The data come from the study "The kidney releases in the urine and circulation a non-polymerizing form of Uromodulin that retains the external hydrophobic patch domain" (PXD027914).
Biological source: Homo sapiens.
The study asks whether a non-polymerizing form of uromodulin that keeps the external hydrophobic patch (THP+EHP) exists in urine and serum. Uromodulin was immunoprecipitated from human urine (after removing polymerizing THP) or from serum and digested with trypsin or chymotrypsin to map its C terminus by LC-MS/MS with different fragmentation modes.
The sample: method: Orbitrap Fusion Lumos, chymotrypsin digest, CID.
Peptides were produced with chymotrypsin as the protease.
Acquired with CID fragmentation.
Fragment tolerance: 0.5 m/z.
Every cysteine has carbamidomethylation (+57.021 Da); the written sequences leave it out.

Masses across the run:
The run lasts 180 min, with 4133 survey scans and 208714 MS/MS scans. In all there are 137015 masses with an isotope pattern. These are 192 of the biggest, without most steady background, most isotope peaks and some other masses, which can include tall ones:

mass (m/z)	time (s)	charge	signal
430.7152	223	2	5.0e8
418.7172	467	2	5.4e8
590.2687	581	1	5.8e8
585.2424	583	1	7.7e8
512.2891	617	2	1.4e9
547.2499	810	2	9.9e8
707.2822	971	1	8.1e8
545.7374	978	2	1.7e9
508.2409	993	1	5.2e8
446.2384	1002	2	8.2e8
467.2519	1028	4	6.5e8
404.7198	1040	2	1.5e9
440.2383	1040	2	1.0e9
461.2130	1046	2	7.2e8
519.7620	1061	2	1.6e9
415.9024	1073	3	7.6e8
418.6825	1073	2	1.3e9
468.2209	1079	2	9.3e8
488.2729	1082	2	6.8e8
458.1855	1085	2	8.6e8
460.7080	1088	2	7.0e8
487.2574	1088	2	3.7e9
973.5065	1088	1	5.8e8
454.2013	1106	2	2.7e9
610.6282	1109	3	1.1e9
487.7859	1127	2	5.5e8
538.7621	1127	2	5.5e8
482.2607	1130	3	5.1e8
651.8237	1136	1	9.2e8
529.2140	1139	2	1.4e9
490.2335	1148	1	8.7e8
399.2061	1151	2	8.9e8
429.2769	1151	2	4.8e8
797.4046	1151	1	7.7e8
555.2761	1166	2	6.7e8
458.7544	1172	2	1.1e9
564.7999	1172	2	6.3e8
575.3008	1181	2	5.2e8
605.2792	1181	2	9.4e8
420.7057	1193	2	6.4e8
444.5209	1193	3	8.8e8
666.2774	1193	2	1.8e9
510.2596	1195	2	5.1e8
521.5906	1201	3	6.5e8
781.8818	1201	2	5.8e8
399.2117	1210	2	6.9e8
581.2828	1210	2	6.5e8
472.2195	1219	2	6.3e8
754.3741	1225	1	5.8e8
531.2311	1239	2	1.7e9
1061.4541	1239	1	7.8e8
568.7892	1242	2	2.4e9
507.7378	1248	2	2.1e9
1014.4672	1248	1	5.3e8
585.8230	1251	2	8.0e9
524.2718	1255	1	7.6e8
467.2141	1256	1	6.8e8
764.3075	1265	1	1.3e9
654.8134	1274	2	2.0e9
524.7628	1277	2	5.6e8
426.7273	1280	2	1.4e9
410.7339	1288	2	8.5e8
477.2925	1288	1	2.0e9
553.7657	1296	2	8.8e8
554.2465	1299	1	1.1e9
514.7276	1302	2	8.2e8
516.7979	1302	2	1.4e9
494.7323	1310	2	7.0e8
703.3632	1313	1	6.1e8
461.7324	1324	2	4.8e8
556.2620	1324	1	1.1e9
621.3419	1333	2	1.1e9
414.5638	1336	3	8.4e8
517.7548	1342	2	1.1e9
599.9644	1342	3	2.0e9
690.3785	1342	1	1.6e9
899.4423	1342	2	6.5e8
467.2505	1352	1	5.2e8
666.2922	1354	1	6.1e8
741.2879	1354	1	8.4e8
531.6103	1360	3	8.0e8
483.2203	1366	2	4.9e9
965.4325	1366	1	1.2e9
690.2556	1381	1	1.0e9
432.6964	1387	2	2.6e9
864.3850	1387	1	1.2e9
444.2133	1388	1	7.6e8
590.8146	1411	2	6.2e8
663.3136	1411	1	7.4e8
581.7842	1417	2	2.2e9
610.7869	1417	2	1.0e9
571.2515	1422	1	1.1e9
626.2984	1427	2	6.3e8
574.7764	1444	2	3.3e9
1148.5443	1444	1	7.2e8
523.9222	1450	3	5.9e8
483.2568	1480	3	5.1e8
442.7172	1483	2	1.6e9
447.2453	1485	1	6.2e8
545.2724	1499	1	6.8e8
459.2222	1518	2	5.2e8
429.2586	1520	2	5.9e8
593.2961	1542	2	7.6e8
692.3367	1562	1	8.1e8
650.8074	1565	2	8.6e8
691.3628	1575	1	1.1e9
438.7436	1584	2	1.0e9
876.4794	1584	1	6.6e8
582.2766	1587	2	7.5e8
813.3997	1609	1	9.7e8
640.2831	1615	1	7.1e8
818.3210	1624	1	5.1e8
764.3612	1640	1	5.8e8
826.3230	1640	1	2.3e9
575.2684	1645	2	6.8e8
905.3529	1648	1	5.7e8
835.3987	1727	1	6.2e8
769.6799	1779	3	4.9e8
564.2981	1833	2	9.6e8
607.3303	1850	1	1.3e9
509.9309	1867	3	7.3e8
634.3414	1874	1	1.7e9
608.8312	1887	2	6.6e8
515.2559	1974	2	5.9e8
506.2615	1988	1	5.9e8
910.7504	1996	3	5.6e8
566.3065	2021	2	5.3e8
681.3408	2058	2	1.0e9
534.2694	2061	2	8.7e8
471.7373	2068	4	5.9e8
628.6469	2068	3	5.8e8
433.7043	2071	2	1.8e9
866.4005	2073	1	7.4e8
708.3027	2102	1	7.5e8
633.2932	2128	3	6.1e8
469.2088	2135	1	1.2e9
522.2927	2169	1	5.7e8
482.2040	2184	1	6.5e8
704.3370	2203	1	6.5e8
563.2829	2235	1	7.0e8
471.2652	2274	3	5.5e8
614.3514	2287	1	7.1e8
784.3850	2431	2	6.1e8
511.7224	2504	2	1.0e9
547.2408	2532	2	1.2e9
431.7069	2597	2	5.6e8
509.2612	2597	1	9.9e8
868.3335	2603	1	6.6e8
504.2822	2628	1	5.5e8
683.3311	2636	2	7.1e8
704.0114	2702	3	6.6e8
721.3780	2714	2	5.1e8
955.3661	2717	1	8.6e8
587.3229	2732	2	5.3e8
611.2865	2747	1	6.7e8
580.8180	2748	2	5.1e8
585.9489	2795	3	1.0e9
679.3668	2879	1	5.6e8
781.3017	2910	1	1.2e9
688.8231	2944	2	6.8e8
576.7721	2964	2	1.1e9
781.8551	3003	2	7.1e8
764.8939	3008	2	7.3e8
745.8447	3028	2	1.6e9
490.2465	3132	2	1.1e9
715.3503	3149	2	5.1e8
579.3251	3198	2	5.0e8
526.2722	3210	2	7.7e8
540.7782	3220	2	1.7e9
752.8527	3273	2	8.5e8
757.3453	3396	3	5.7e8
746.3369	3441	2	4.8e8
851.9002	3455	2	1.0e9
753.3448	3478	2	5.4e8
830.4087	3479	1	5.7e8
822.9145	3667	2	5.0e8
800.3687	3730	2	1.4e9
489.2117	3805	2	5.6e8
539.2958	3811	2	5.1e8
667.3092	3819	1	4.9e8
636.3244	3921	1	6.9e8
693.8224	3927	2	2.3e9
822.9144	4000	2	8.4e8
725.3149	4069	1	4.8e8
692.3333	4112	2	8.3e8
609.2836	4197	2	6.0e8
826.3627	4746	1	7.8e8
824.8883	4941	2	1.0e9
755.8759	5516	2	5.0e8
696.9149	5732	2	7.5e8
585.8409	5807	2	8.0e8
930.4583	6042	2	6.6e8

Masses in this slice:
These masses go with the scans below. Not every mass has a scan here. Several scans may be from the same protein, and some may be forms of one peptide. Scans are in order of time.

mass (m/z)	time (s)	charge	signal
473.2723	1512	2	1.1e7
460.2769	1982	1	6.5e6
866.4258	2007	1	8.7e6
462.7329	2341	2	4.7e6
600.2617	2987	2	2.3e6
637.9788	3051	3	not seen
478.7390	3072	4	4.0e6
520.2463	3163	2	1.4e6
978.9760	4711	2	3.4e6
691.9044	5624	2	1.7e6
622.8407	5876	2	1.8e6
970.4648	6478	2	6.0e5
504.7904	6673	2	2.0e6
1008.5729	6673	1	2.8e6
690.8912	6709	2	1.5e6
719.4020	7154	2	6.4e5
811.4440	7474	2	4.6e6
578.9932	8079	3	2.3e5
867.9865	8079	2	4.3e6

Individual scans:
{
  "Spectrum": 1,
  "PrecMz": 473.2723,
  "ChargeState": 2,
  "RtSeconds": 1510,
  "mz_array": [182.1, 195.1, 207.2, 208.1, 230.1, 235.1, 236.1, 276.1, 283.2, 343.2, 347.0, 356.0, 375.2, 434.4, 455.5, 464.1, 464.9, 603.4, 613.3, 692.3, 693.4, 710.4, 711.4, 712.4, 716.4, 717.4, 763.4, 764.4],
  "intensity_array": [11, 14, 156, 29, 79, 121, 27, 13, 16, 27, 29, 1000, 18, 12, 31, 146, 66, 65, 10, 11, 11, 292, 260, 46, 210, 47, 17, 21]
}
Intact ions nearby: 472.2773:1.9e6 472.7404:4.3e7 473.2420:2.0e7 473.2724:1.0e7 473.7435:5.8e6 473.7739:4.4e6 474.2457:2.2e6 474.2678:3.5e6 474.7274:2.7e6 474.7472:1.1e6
First choice: TKLIDNNK
Est. probability: 0.60
Alternative assignments: another sequence or form (0.40)
Explained peaks: y6 = 716.4, parent-H2O 2+ = 464.1, b2 = 230.1, y5 = 603.4, y6 iso1 = 717.4, b3 = 343.2, y3 = 375.2

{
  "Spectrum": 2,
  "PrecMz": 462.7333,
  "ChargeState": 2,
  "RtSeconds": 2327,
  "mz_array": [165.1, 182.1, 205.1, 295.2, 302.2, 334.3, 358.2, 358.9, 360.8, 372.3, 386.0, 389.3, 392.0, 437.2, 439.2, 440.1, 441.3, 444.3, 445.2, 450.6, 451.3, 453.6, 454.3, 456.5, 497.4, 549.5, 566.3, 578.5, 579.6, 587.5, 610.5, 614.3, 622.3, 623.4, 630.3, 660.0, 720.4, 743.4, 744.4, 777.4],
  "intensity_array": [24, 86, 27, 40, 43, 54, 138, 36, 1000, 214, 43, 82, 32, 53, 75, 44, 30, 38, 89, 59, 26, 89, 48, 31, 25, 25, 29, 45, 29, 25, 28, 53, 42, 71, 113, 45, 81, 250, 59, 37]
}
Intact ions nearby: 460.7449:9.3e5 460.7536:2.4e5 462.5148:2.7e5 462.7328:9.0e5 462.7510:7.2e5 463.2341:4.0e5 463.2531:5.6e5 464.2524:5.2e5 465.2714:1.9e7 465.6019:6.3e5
First choice: FGPGEVRY
Est. probability: 0.99
Alternative assignments: nothing close
Source protein: FRAS1-related extracellular matrix protein 2 (FREM2, Q5SZK8)
Explained peaks: y6 2+ = 360.8, b7 = 743.4, b7 2+ = 372.3, parent-H2O 2+ = 453.6, y1 = 182.1, y7 2+ = 389.3, y6 = 720.4, y5 = 623.4, b7 iso1 = 744.4, y3 = 437.2, b3 = 302.2, y7 = 777.4, y4 = 566.3, b2 = 205.1, y1-NH3 = 165.1

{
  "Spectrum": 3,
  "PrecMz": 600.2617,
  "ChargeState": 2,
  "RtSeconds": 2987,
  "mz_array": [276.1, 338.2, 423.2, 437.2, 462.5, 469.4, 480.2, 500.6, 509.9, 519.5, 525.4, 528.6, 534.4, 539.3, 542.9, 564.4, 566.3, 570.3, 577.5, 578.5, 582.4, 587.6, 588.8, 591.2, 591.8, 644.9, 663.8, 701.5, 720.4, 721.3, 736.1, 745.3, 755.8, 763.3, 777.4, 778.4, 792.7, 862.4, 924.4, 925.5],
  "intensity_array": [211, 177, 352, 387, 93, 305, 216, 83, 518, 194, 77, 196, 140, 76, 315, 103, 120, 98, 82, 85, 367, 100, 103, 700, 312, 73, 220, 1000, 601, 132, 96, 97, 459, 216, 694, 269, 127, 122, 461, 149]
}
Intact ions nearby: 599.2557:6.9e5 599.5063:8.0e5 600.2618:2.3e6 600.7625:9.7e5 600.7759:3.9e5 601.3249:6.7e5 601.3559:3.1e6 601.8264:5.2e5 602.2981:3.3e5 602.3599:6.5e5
Against scan 2, this peptide measures about 275.06 Da heavier. Shared peaks include scan 2's y3, y4, y6 and y7. Moved by the same mass, divided by the ion's charge: scan 2's b2 to 480.2 (b4 here), b7 2+ to 509.9 (b9 2+ here).
First choice: CDFGPGEVRY
Est. probability: 0.99
Alternative assignments: nothing close
Source protein: FRAS1-related extracellular matrix protein 2 (FREM2, Q5SZK8)
Explained peaks: parent-H2O 2+ = 591.2, y7 = 777.4, y6 = 720.4, b9 2+ = 509.9, y8 = 924.4, y3 = 437.2, b3 = 423.2, y7 iso1 = 778.4, b4 = 480.2, b7 = 763.3, b2 = 276.1, y2 = 338.2, y8 iso1 = 925.5, y6 iso1 = 721.3, b8 = 862.4, y4 = 566.3, b7-H2O = 745.3

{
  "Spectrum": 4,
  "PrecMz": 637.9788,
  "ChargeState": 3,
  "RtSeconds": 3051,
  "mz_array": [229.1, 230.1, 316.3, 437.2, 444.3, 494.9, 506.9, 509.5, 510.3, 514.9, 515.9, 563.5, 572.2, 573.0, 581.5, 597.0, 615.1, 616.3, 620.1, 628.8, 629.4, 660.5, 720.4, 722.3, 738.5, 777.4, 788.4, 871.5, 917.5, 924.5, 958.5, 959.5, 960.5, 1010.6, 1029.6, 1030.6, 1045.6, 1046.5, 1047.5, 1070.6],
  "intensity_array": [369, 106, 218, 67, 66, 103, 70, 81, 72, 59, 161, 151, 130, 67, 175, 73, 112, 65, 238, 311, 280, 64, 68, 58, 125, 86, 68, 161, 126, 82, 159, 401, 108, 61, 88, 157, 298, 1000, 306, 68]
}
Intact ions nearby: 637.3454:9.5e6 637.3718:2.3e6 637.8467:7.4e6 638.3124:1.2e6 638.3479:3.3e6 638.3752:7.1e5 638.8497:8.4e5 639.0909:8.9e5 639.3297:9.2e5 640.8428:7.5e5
Compared with scan 3, this peptide measures about 712.41 Da heavier. Shared peaks include scan 3's y6, y7 and y8.
First choice: SPKRFPCDFGPGEVRY
Est. probability: 0.90
Alternative assignments: nothing close
Source protein: FRAS1-related extracellular matrix protein 2 (FREM2, Q5SZK8)
Explained peaks: b13 2+ = 738.5, b8 2+ = 494.9, y7 = 777.4, y8 = 924.5, b10 2+ = 597.0, y6 = 720.4, b14 2+ = 788.4, y12 2+ = 722.3

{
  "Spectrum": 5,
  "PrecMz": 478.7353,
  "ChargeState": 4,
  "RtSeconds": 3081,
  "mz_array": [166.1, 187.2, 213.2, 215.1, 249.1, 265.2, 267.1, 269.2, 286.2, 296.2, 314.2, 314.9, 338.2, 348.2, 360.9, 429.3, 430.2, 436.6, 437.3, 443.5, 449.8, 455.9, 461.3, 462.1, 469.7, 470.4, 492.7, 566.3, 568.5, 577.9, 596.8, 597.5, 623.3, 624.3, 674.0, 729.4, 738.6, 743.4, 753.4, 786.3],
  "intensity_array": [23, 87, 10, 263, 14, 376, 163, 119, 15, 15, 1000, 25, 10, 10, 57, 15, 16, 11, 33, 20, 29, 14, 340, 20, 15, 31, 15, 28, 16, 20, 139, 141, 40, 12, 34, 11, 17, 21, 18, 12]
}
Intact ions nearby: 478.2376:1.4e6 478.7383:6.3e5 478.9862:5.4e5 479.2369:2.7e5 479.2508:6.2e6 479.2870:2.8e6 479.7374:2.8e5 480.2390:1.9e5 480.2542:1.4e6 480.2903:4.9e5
Against scan 2, the neutral mass is about 987.46 Da heavier. The peaks in common include that scan's y3, y4, y5 and y6 2+.
First choice: SPKRFPCDFGPGEVRY
Est. probability: 0.90
Alternative assignments: nothing close
Source protein: FRAS1-related extracellular matrix protein 2 (FREM2, Q5SZK8)
Explained peaks: b10 2+ = 596.8, y6 2+ = 360.9, y5 = 623.3, b12 2+ = 674.0, y3 = 437.3, b12 3+ = 449.8, y4 = 566.3, y5 iso1 = 624.3

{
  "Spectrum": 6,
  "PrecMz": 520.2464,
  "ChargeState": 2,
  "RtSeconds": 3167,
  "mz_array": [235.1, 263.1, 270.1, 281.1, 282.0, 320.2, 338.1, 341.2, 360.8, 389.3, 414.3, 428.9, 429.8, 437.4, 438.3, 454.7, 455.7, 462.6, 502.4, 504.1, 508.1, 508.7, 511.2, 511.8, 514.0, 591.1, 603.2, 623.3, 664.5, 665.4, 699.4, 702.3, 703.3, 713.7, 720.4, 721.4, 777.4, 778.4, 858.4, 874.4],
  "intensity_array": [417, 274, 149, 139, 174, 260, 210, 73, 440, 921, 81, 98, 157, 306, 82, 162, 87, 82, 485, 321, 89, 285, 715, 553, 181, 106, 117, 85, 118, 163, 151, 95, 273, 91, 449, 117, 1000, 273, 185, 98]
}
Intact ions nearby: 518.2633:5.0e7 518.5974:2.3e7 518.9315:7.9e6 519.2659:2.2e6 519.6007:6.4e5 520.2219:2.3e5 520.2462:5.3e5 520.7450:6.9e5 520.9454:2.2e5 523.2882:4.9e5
Relative to scan 2, the neutral mass is about 115.03 Da heavier. The peaks in common include that scan's y3, y5, y6, y6 2+, y7 and y7 2+. Moved by the same mass: scan 2's b7 to 858.4 (b8 here).
First choice: DFGPGEVRY
Est. probability: 0.99
Alternative assignments: nothing close
Source protein: FRAS1-related extracellular matrix protein 2 (FREM2, Q5SZK8)
Explained peaks: y7 = 777.4, y7 2+ = 389.3, parent-H2O 2+ = 511.2, y6 = 720.4, y6 2+ = 360.8, a2 = 235.1, y3 = 437.4, b2 = 263.1, y6-NH3 = 703.3, y7 iso1 = 778.4, b3 or y2-H2O = 320.2, y2 = 338.1, b8 = 858.4, y6 iso1 = 721.4, b6 = 603.2, b7 = 702.3, y5 = 623.3, y8 2+ = 462.6, y3 iso1 = 438.3

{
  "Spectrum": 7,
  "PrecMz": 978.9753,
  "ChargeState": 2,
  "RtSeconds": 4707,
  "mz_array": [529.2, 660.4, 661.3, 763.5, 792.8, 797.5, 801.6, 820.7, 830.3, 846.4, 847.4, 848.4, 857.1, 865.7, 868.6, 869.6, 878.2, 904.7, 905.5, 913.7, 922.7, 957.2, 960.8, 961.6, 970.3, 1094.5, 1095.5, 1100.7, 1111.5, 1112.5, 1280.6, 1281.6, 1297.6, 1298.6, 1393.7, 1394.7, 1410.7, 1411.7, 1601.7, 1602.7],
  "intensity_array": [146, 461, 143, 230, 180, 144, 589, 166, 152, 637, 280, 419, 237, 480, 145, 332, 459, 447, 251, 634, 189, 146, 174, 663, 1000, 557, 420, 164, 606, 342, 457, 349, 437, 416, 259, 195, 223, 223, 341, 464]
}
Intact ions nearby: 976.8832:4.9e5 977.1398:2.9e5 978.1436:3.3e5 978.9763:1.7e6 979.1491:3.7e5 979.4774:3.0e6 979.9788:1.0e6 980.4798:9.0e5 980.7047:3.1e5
First choice: QVQPGDRCAVSVLDNDAL
Est. probability: 0.99
Alternative assignments: nothing close
Source protein: FRAS1-related extracellular matrix protein 2 (FREM2, Q5SZK8)
Explained peaks: parent-H2O 2+ = 970.3, y8 = 846.4, b17 2+ = 913.7, b10 = 1111.5, y15 2+ = 801.6, b10-NH3 = 1094.5, y16 2+ = 865.7, y6 = 660.4, b16 2+ = 878.2, b12-NH3 = 1280.6, b12 = 1297.6, b10-NH3 iso1 = 1095.5, b12 iso1 = 1298.6, b12-NH3 iso1 = 1281.6, b10 iso1 = 1112.5, y15 = 1601.7, y8 iso1 = 847.4, b13-NH3 = 1393.7, b14 2+ or b7-H2O = 763.5, b13 iso1 = 1411.7, b13 = 1410.7, b13-NH3 iso1 = 1394.7, b15 2+ = 820.7, y5-H2O = 529.2, y6 iso1 = 661.3

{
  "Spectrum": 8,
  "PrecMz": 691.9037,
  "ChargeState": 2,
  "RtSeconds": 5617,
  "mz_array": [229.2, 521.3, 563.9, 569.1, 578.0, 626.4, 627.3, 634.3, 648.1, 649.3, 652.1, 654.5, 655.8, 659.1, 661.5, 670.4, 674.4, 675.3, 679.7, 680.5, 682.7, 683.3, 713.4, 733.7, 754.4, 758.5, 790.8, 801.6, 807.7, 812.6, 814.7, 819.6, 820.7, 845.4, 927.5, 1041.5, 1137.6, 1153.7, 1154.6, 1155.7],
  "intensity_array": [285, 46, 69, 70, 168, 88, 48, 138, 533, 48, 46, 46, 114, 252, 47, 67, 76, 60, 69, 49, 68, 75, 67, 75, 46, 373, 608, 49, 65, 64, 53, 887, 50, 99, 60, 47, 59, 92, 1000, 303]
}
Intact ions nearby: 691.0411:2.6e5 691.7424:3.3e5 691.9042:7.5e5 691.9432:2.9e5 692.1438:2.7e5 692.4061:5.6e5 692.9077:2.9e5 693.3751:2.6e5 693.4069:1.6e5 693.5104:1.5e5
First choice: TQLEVVTRNLPL
Est. probability: 0.99
Alternative assignments: nothing close
Source protein: FRAS1-related extracellular matrix protein 2 (FREM2, Q5SZK8)
Explained peaks: b10 = 1154.6, b10 iso1 = 1155.7, y2 = 229.2, y10 = 1153.7, b11 2+ = 626.4, y6 = 713.4, b6 = 670.4, y7 = 812.6, b8 = 927.5, b10-NH3 = 1137.6, b9 = 1041.5, b7-NH3 = 754.4

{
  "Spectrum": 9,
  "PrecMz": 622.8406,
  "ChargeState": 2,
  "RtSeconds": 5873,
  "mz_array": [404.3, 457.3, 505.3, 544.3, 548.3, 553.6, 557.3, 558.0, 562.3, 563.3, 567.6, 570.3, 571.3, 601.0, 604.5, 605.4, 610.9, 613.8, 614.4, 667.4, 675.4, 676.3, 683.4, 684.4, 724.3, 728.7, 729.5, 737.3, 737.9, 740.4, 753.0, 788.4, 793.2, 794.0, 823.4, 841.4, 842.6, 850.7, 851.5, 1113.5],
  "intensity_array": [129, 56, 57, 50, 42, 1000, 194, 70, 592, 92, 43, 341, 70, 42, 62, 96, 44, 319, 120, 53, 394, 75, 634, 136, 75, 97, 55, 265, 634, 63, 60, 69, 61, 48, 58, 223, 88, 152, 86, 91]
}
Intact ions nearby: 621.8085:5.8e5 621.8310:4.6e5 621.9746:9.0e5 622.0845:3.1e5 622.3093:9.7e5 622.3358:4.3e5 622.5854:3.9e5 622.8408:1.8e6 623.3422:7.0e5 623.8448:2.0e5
First choice: VVEELLGTSNAL
Est. probability: 0.99
Alternative assignments: nothing close
Source protein: FRAS1-related extracellular matrix protein 2 (FREM2, Q5SZK8)
Explained peaks: b6 = 683.4, y6 = 562.3, y7 = 675.4, b5 = 570.3, parent-H2O 2+ = 613.8, b8 = 841.4, b6 iso1 = 684.4, y4 = 404.3, y6 iso1 = 563.3, b11 = 1113.5, b8 iso1 = 842.6, y7 iso1 = 676.3, b5 iso1 = 571.3, y8 = 788.4, b7 = 740.4, b8-H2O = 823.4, y5 = 505.3, b4 = 457.3, y6-H2O = 544.3

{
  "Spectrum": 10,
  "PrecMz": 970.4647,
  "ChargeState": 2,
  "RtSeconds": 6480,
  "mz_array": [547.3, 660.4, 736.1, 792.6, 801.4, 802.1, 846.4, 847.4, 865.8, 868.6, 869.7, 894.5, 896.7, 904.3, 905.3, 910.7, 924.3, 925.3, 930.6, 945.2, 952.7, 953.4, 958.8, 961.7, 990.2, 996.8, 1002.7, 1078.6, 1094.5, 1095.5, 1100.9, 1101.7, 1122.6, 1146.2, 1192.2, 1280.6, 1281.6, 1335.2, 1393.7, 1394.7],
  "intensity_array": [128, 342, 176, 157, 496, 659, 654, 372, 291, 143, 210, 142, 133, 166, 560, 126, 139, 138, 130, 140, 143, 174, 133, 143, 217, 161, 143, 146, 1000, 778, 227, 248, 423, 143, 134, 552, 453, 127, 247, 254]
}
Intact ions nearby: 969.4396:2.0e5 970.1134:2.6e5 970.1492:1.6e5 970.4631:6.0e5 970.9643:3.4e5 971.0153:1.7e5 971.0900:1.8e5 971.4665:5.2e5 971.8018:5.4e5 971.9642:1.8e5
Compared with scan 7, this peptide measures about 17.02 Da lighter. Recurring here: scan 7's y6, y8 and y15 2+. Shifted by that mass: scan 7's b10 to 1094.5, b12 to 1280.6, b13 to 1393.7.
First choice: [Gln->pyro-Glu]-QVQPGDRCAVSVLDNDAL
Est. probability: 0.99
Alternative assignments: nothing close
Source protein: FRAS1-related extracellular matrix protein 2 (FREM2, Q5SZK8)
Explained peaks: b10 = 1094.5, b10 iso1 = 1095.5, y8 = 846.4, b12 = 1280.6, y15 2+ = 801.4, b12 iso1 = 1281.6, y8 iso1 = 847.4, y6 = 660.4, b13 iso1 = 1394.7, b13 = 1393.7, parent-H2O 2+ = 961.7, b8 = 924.3, y5 = 547.3

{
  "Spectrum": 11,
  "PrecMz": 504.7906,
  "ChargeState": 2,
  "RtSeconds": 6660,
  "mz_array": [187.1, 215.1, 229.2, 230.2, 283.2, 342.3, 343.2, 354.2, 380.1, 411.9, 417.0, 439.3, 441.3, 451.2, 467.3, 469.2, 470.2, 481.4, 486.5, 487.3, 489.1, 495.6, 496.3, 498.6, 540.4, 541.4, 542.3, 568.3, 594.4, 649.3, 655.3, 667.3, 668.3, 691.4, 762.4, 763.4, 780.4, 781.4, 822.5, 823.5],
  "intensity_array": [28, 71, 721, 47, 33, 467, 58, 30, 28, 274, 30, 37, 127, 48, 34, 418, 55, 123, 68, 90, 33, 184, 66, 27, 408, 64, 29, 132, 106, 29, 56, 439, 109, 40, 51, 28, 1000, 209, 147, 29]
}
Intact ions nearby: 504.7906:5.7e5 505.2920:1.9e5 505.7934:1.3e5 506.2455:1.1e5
First choice: DAPGGAVVLPL
Est. probability: 0.99
Alternative assignments: nothing close
Source protein: FRAS1-related extracellular matrix protein 2 (FREM2, Q5SZK8)
Explained peaks: b9 = 780.4, y2 = 229.2, y3 = 342.3, b8 = 667.3, b6 = 469.2, y5 = 540.4, b9 iso1 = 781.4, parent-H2O 2+ = 495.6, y9 = 822.5, b7 = 568.3, y4 = 441.3, b8 iso1 = 668.3, y5 iso1 = 541.4, b6 iso1 = 470.2, b9-H2O = 762.4, b6-H2O = 451.2, b8-H2O = 649.3, y9 iso1 = 823.5, b5-H2O = 380.1, b2 = 187.1, b9-H2O iso1 = 763.4

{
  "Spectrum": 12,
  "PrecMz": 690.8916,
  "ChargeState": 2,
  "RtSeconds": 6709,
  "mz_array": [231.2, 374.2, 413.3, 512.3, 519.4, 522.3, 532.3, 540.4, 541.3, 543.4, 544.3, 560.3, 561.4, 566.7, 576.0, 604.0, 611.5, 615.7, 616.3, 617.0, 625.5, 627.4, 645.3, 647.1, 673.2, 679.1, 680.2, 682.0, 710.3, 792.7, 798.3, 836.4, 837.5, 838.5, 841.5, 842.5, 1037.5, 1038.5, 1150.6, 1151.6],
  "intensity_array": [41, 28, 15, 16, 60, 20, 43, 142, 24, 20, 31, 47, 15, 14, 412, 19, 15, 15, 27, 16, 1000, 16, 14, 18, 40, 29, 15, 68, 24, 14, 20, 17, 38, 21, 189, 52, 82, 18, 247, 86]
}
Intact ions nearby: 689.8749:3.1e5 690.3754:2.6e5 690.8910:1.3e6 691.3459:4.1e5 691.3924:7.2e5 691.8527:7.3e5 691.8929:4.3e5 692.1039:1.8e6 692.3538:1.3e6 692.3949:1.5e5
First choice: LAGAAGVPAEEAIVL
Est. probability: 0.90
Alternative assignments: nothing close
Source protein: FRAS1-related extracellular matrix protein 2 (FREM2, Q5SZK8)
Explained peaks: b13 = 1150.6, y8 = 841.5, b7 = 540.4, b13 iso1 = 1151.6, b12 = 1037.5, parent-H2O 2+ = 682.0, y8 iso1 = 842.5, y2 = 231.2, b10 = 837.5, y5 = 544.3, b7 iso1 = 541.3, b10 iso1 = 838.5, b7-H2O = 522.3, b12 iso1 = 1038.5

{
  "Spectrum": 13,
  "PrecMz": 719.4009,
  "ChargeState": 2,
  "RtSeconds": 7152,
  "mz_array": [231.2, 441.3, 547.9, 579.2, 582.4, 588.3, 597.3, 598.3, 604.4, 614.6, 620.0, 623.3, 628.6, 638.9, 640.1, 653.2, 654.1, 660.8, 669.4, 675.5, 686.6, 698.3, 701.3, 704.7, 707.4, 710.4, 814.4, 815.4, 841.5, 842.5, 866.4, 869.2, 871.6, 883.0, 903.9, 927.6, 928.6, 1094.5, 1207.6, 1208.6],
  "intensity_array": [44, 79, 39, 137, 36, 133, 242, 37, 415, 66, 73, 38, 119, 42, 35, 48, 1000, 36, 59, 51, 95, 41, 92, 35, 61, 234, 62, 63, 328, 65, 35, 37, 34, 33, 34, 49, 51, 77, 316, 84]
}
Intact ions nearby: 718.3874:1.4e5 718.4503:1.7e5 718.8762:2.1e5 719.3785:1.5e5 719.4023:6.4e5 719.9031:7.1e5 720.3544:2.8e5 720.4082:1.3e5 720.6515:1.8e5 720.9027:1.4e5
Relative to scan 12, this peptide measures about 57.02 Da heavier. Shared peaks include that scan's y2 and y8. Shifted by that mass: scan 12's b7 to 597.3 (b8 here), b12 to 1094.5 (b13 here), b13 to 1207.6 (b14 here).
First choice: GLAGAAGVPAEEAIVL
Est. probability: 0.90
Alternative assignments: nothing close
Source protein: FRAS1-related extracellular matrix protein 2 (FREM2, Q5SZK8)
Explained peaks: y8 = 841.5, b14 = 1207.6, b8 = 597.3, parent-H2O 2+ = 710.4, b8-H2O = 579.2, b14 iso1 = 1208.6, b6 = 441.3, b13 = 1094.5, y8 iso1 = 842.5, y2 = 231.2, b8 iso1 = 598.3, a11 = 866.4

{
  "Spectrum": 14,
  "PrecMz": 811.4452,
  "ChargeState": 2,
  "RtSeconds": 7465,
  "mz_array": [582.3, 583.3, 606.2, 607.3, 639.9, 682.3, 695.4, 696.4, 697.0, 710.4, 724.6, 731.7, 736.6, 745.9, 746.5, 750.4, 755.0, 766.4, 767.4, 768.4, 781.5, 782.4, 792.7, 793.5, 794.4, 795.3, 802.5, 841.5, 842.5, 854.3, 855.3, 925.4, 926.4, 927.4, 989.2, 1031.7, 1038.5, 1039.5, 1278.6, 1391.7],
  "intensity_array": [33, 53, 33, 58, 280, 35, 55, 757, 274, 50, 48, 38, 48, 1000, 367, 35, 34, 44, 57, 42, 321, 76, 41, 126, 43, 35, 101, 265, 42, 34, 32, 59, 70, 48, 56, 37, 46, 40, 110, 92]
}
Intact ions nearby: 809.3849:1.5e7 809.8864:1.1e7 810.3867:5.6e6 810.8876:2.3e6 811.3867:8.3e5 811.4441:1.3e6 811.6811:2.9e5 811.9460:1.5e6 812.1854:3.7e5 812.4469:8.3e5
Compared with scan 13, this peptide measures about 184.09 Da heavier. Recurring here: scan 13's y8. Shifted by that mass: scan 13's b8 to 781.5 (b10 here), b13 to 1278.6 (b15 here), b14 to 1391.7 (b16 here).
First choice: SPGLAGAAGVPAEEAIVL
Est. probability: 0.60
Alternative assignments: another sequence or form (0.40)
Source protein: FRAS1-related extracellular matrix protein 2 (FREM2, Q5SZK8), if the peptide is right
Explained peaks: b10 = 781.5, y8 = 841.5, b15 = 1278.6, parent-H2O 2+ = 802.5, b16 = 1391.7, b10 iso1 = 782.4, b8-H2O = 607.3, y8 iso1 = 842.5, b9 = 682.3

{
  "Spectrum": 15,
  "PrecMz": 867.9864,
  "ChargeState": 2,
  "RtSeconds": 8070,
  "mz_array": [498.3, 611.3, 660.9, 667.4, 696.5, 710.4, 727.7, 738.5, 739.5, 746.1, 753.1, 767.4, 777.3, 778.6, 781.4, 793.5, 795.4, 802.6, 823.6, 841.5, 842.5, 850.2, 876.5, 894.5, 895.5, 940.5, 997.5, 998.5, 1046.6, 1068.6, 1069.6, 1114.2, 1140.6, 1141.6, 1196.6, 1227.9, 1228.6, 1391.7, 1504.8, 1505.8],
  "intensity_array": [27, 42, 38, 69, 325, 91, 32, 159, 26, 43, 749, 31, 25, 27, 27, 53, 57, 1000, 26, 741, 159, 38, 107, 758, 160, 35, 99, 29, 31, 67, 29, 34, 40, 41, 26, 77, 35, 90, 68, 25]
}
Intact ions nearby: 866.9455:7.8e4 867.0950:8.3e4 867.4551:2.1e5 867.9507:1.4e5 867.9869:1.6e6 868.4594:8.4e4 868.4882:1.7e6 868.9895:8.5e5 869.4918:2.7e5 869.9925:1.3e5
Relative to scan 13, the neutral mass is about 297.17 Da heavier. The peaks in common include scan 13's y8. Moved by the same mass: scan 13's b6 to 738.5 (b9 here), b8 to 894.5 (b11 here), b13 to 1391.7 (b16 here), b14 to 1504.8 (b17 here).
First choice: LSPGLAGAAGVPAEEAIVL
Est. probability: 0.90
Alternative assignments: nothing close
Source protein: FRAS1-related extracellular matrix protein 2 (FREM2, Q5SZK8)
Explained peaks: b11 = 894.5, y8 = 841.5, b11 iso1 = 895.5, y8 iso1 = 842.5, b9 = 738.5, b11-H2O = 876.5, y10 = 997.5, a9 = 710.4, b16 = 1391.7, b8 = 667.4, b17 = 1504.8, y11 = 1068.6, b10 = 795.4, y9 = 940.5, a10 = 767.4, y11 iso1 = 1069.6, y10 iso1 = 998.5, b9 iso1 = 739.5, y8-H2O = 823.6, y13 = 1196.6, b17 iso1 = 1505.8

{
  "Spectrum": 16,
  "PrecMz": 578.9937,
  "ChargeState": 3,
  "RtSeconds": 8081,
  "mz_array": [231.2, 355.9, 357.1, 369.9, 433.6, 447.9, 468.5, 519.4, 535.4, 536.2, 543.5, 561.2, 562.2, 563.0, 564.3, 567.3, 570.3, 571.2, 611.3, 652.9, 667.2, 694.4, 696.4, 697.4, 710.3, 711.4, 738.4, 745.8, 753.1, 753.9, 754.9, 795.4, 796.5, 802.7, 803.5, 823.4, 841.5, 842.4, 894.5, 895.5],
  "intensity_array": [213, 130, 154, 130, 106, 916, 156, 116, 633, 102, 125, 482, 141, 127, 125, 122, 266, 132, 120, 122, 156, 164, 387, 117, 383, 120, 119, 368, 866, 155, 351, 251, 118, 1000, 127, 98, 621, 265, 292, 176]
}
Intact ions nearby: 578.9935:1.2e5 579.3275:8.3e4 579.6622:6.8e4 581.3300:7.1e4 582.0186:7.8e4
The same neutral mass as scan 15, in a different charge state and at about the same time. Shared peaks include that scan's b9, b10, b11 and y8.
First choice: LSPGLAGAAGVPAEEAIVL
Est. probability: 0.90
Alternative assignments: nothing close
Source protein: FRAS1-related extracellular matrix protein 2 (FREM2, Q5SZK8)
Explained peaks: b18 2+ = 802.7, b11 2+ = 447.9, b17 2+ = 753.1, y8 = 841.5, b16 2+ = 696.4, b11 = 894.5, y8 iso1 = 842.4, b10 = 795.4, y2 = 231.2, b11 iso1 = 895.5, b9 2+ = 369.9, b9 = 738.4, b10 iso1 = 796.5, y8-H2O = 823.4

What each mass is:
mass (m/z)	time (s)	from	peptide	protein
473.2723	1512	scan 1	TKLIDNNK (uncertain)	-
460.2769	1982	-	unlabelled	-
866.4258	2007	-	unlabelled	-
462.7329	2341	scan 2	FGPGEVRY	FREM2
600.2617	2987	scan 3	CDFGPGEVRY	FREM2
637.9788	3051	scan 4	SPKRFPCDFGPGEVRY	FREM2
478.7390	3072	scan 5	SPKRFPCDFGPGEVRY	FREM2
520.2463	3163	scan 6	DFGPGEVRY	FREM2
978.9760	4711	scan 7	QVQPGDRCAVSVLDNDAL	FREM2
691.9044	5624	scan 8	TQLEVVTRNLPL	FREM2
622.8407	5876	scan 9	VVEELLGTSNAL	FREM2
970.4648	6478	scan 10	[Gln->pyro-Glu]-QVQPGDRCAVSVLDNDAL	FREM2
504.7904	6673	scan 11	DAPGGAVVLPL	FREM2
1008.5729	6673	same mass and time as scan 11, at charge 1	DAPGGAVVLPL	FREM2
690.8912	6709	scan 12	LAGAAGVPAEEAIVL	FREM2
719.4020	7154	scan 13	GLAGAAGVPAEEAIVL	FREM2
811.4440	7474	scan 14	SPGLAGAAGVPAEEAIVL (uncertain)	FREM2, if the peptide is right
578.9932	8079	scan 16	LSPGLAGAAGVPAEEAIVL	FREM2
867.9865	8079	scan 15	LSPGLAGAAGVPAEEAIVL	FREM2

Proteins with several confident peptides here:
- Scans 2, 3, 4, 5, 6, 7, 8, 9, 10, 11, 12, 13, 15 and 16: 11 peptides of FRAS1-related extracellular matrix protein 2 (FREM2, Q5SZK8). These scans cover residues 56-74, 98-115, 123-138, 158-168 and 177-200 of its 3169 residues. Scan 14 may belong here too.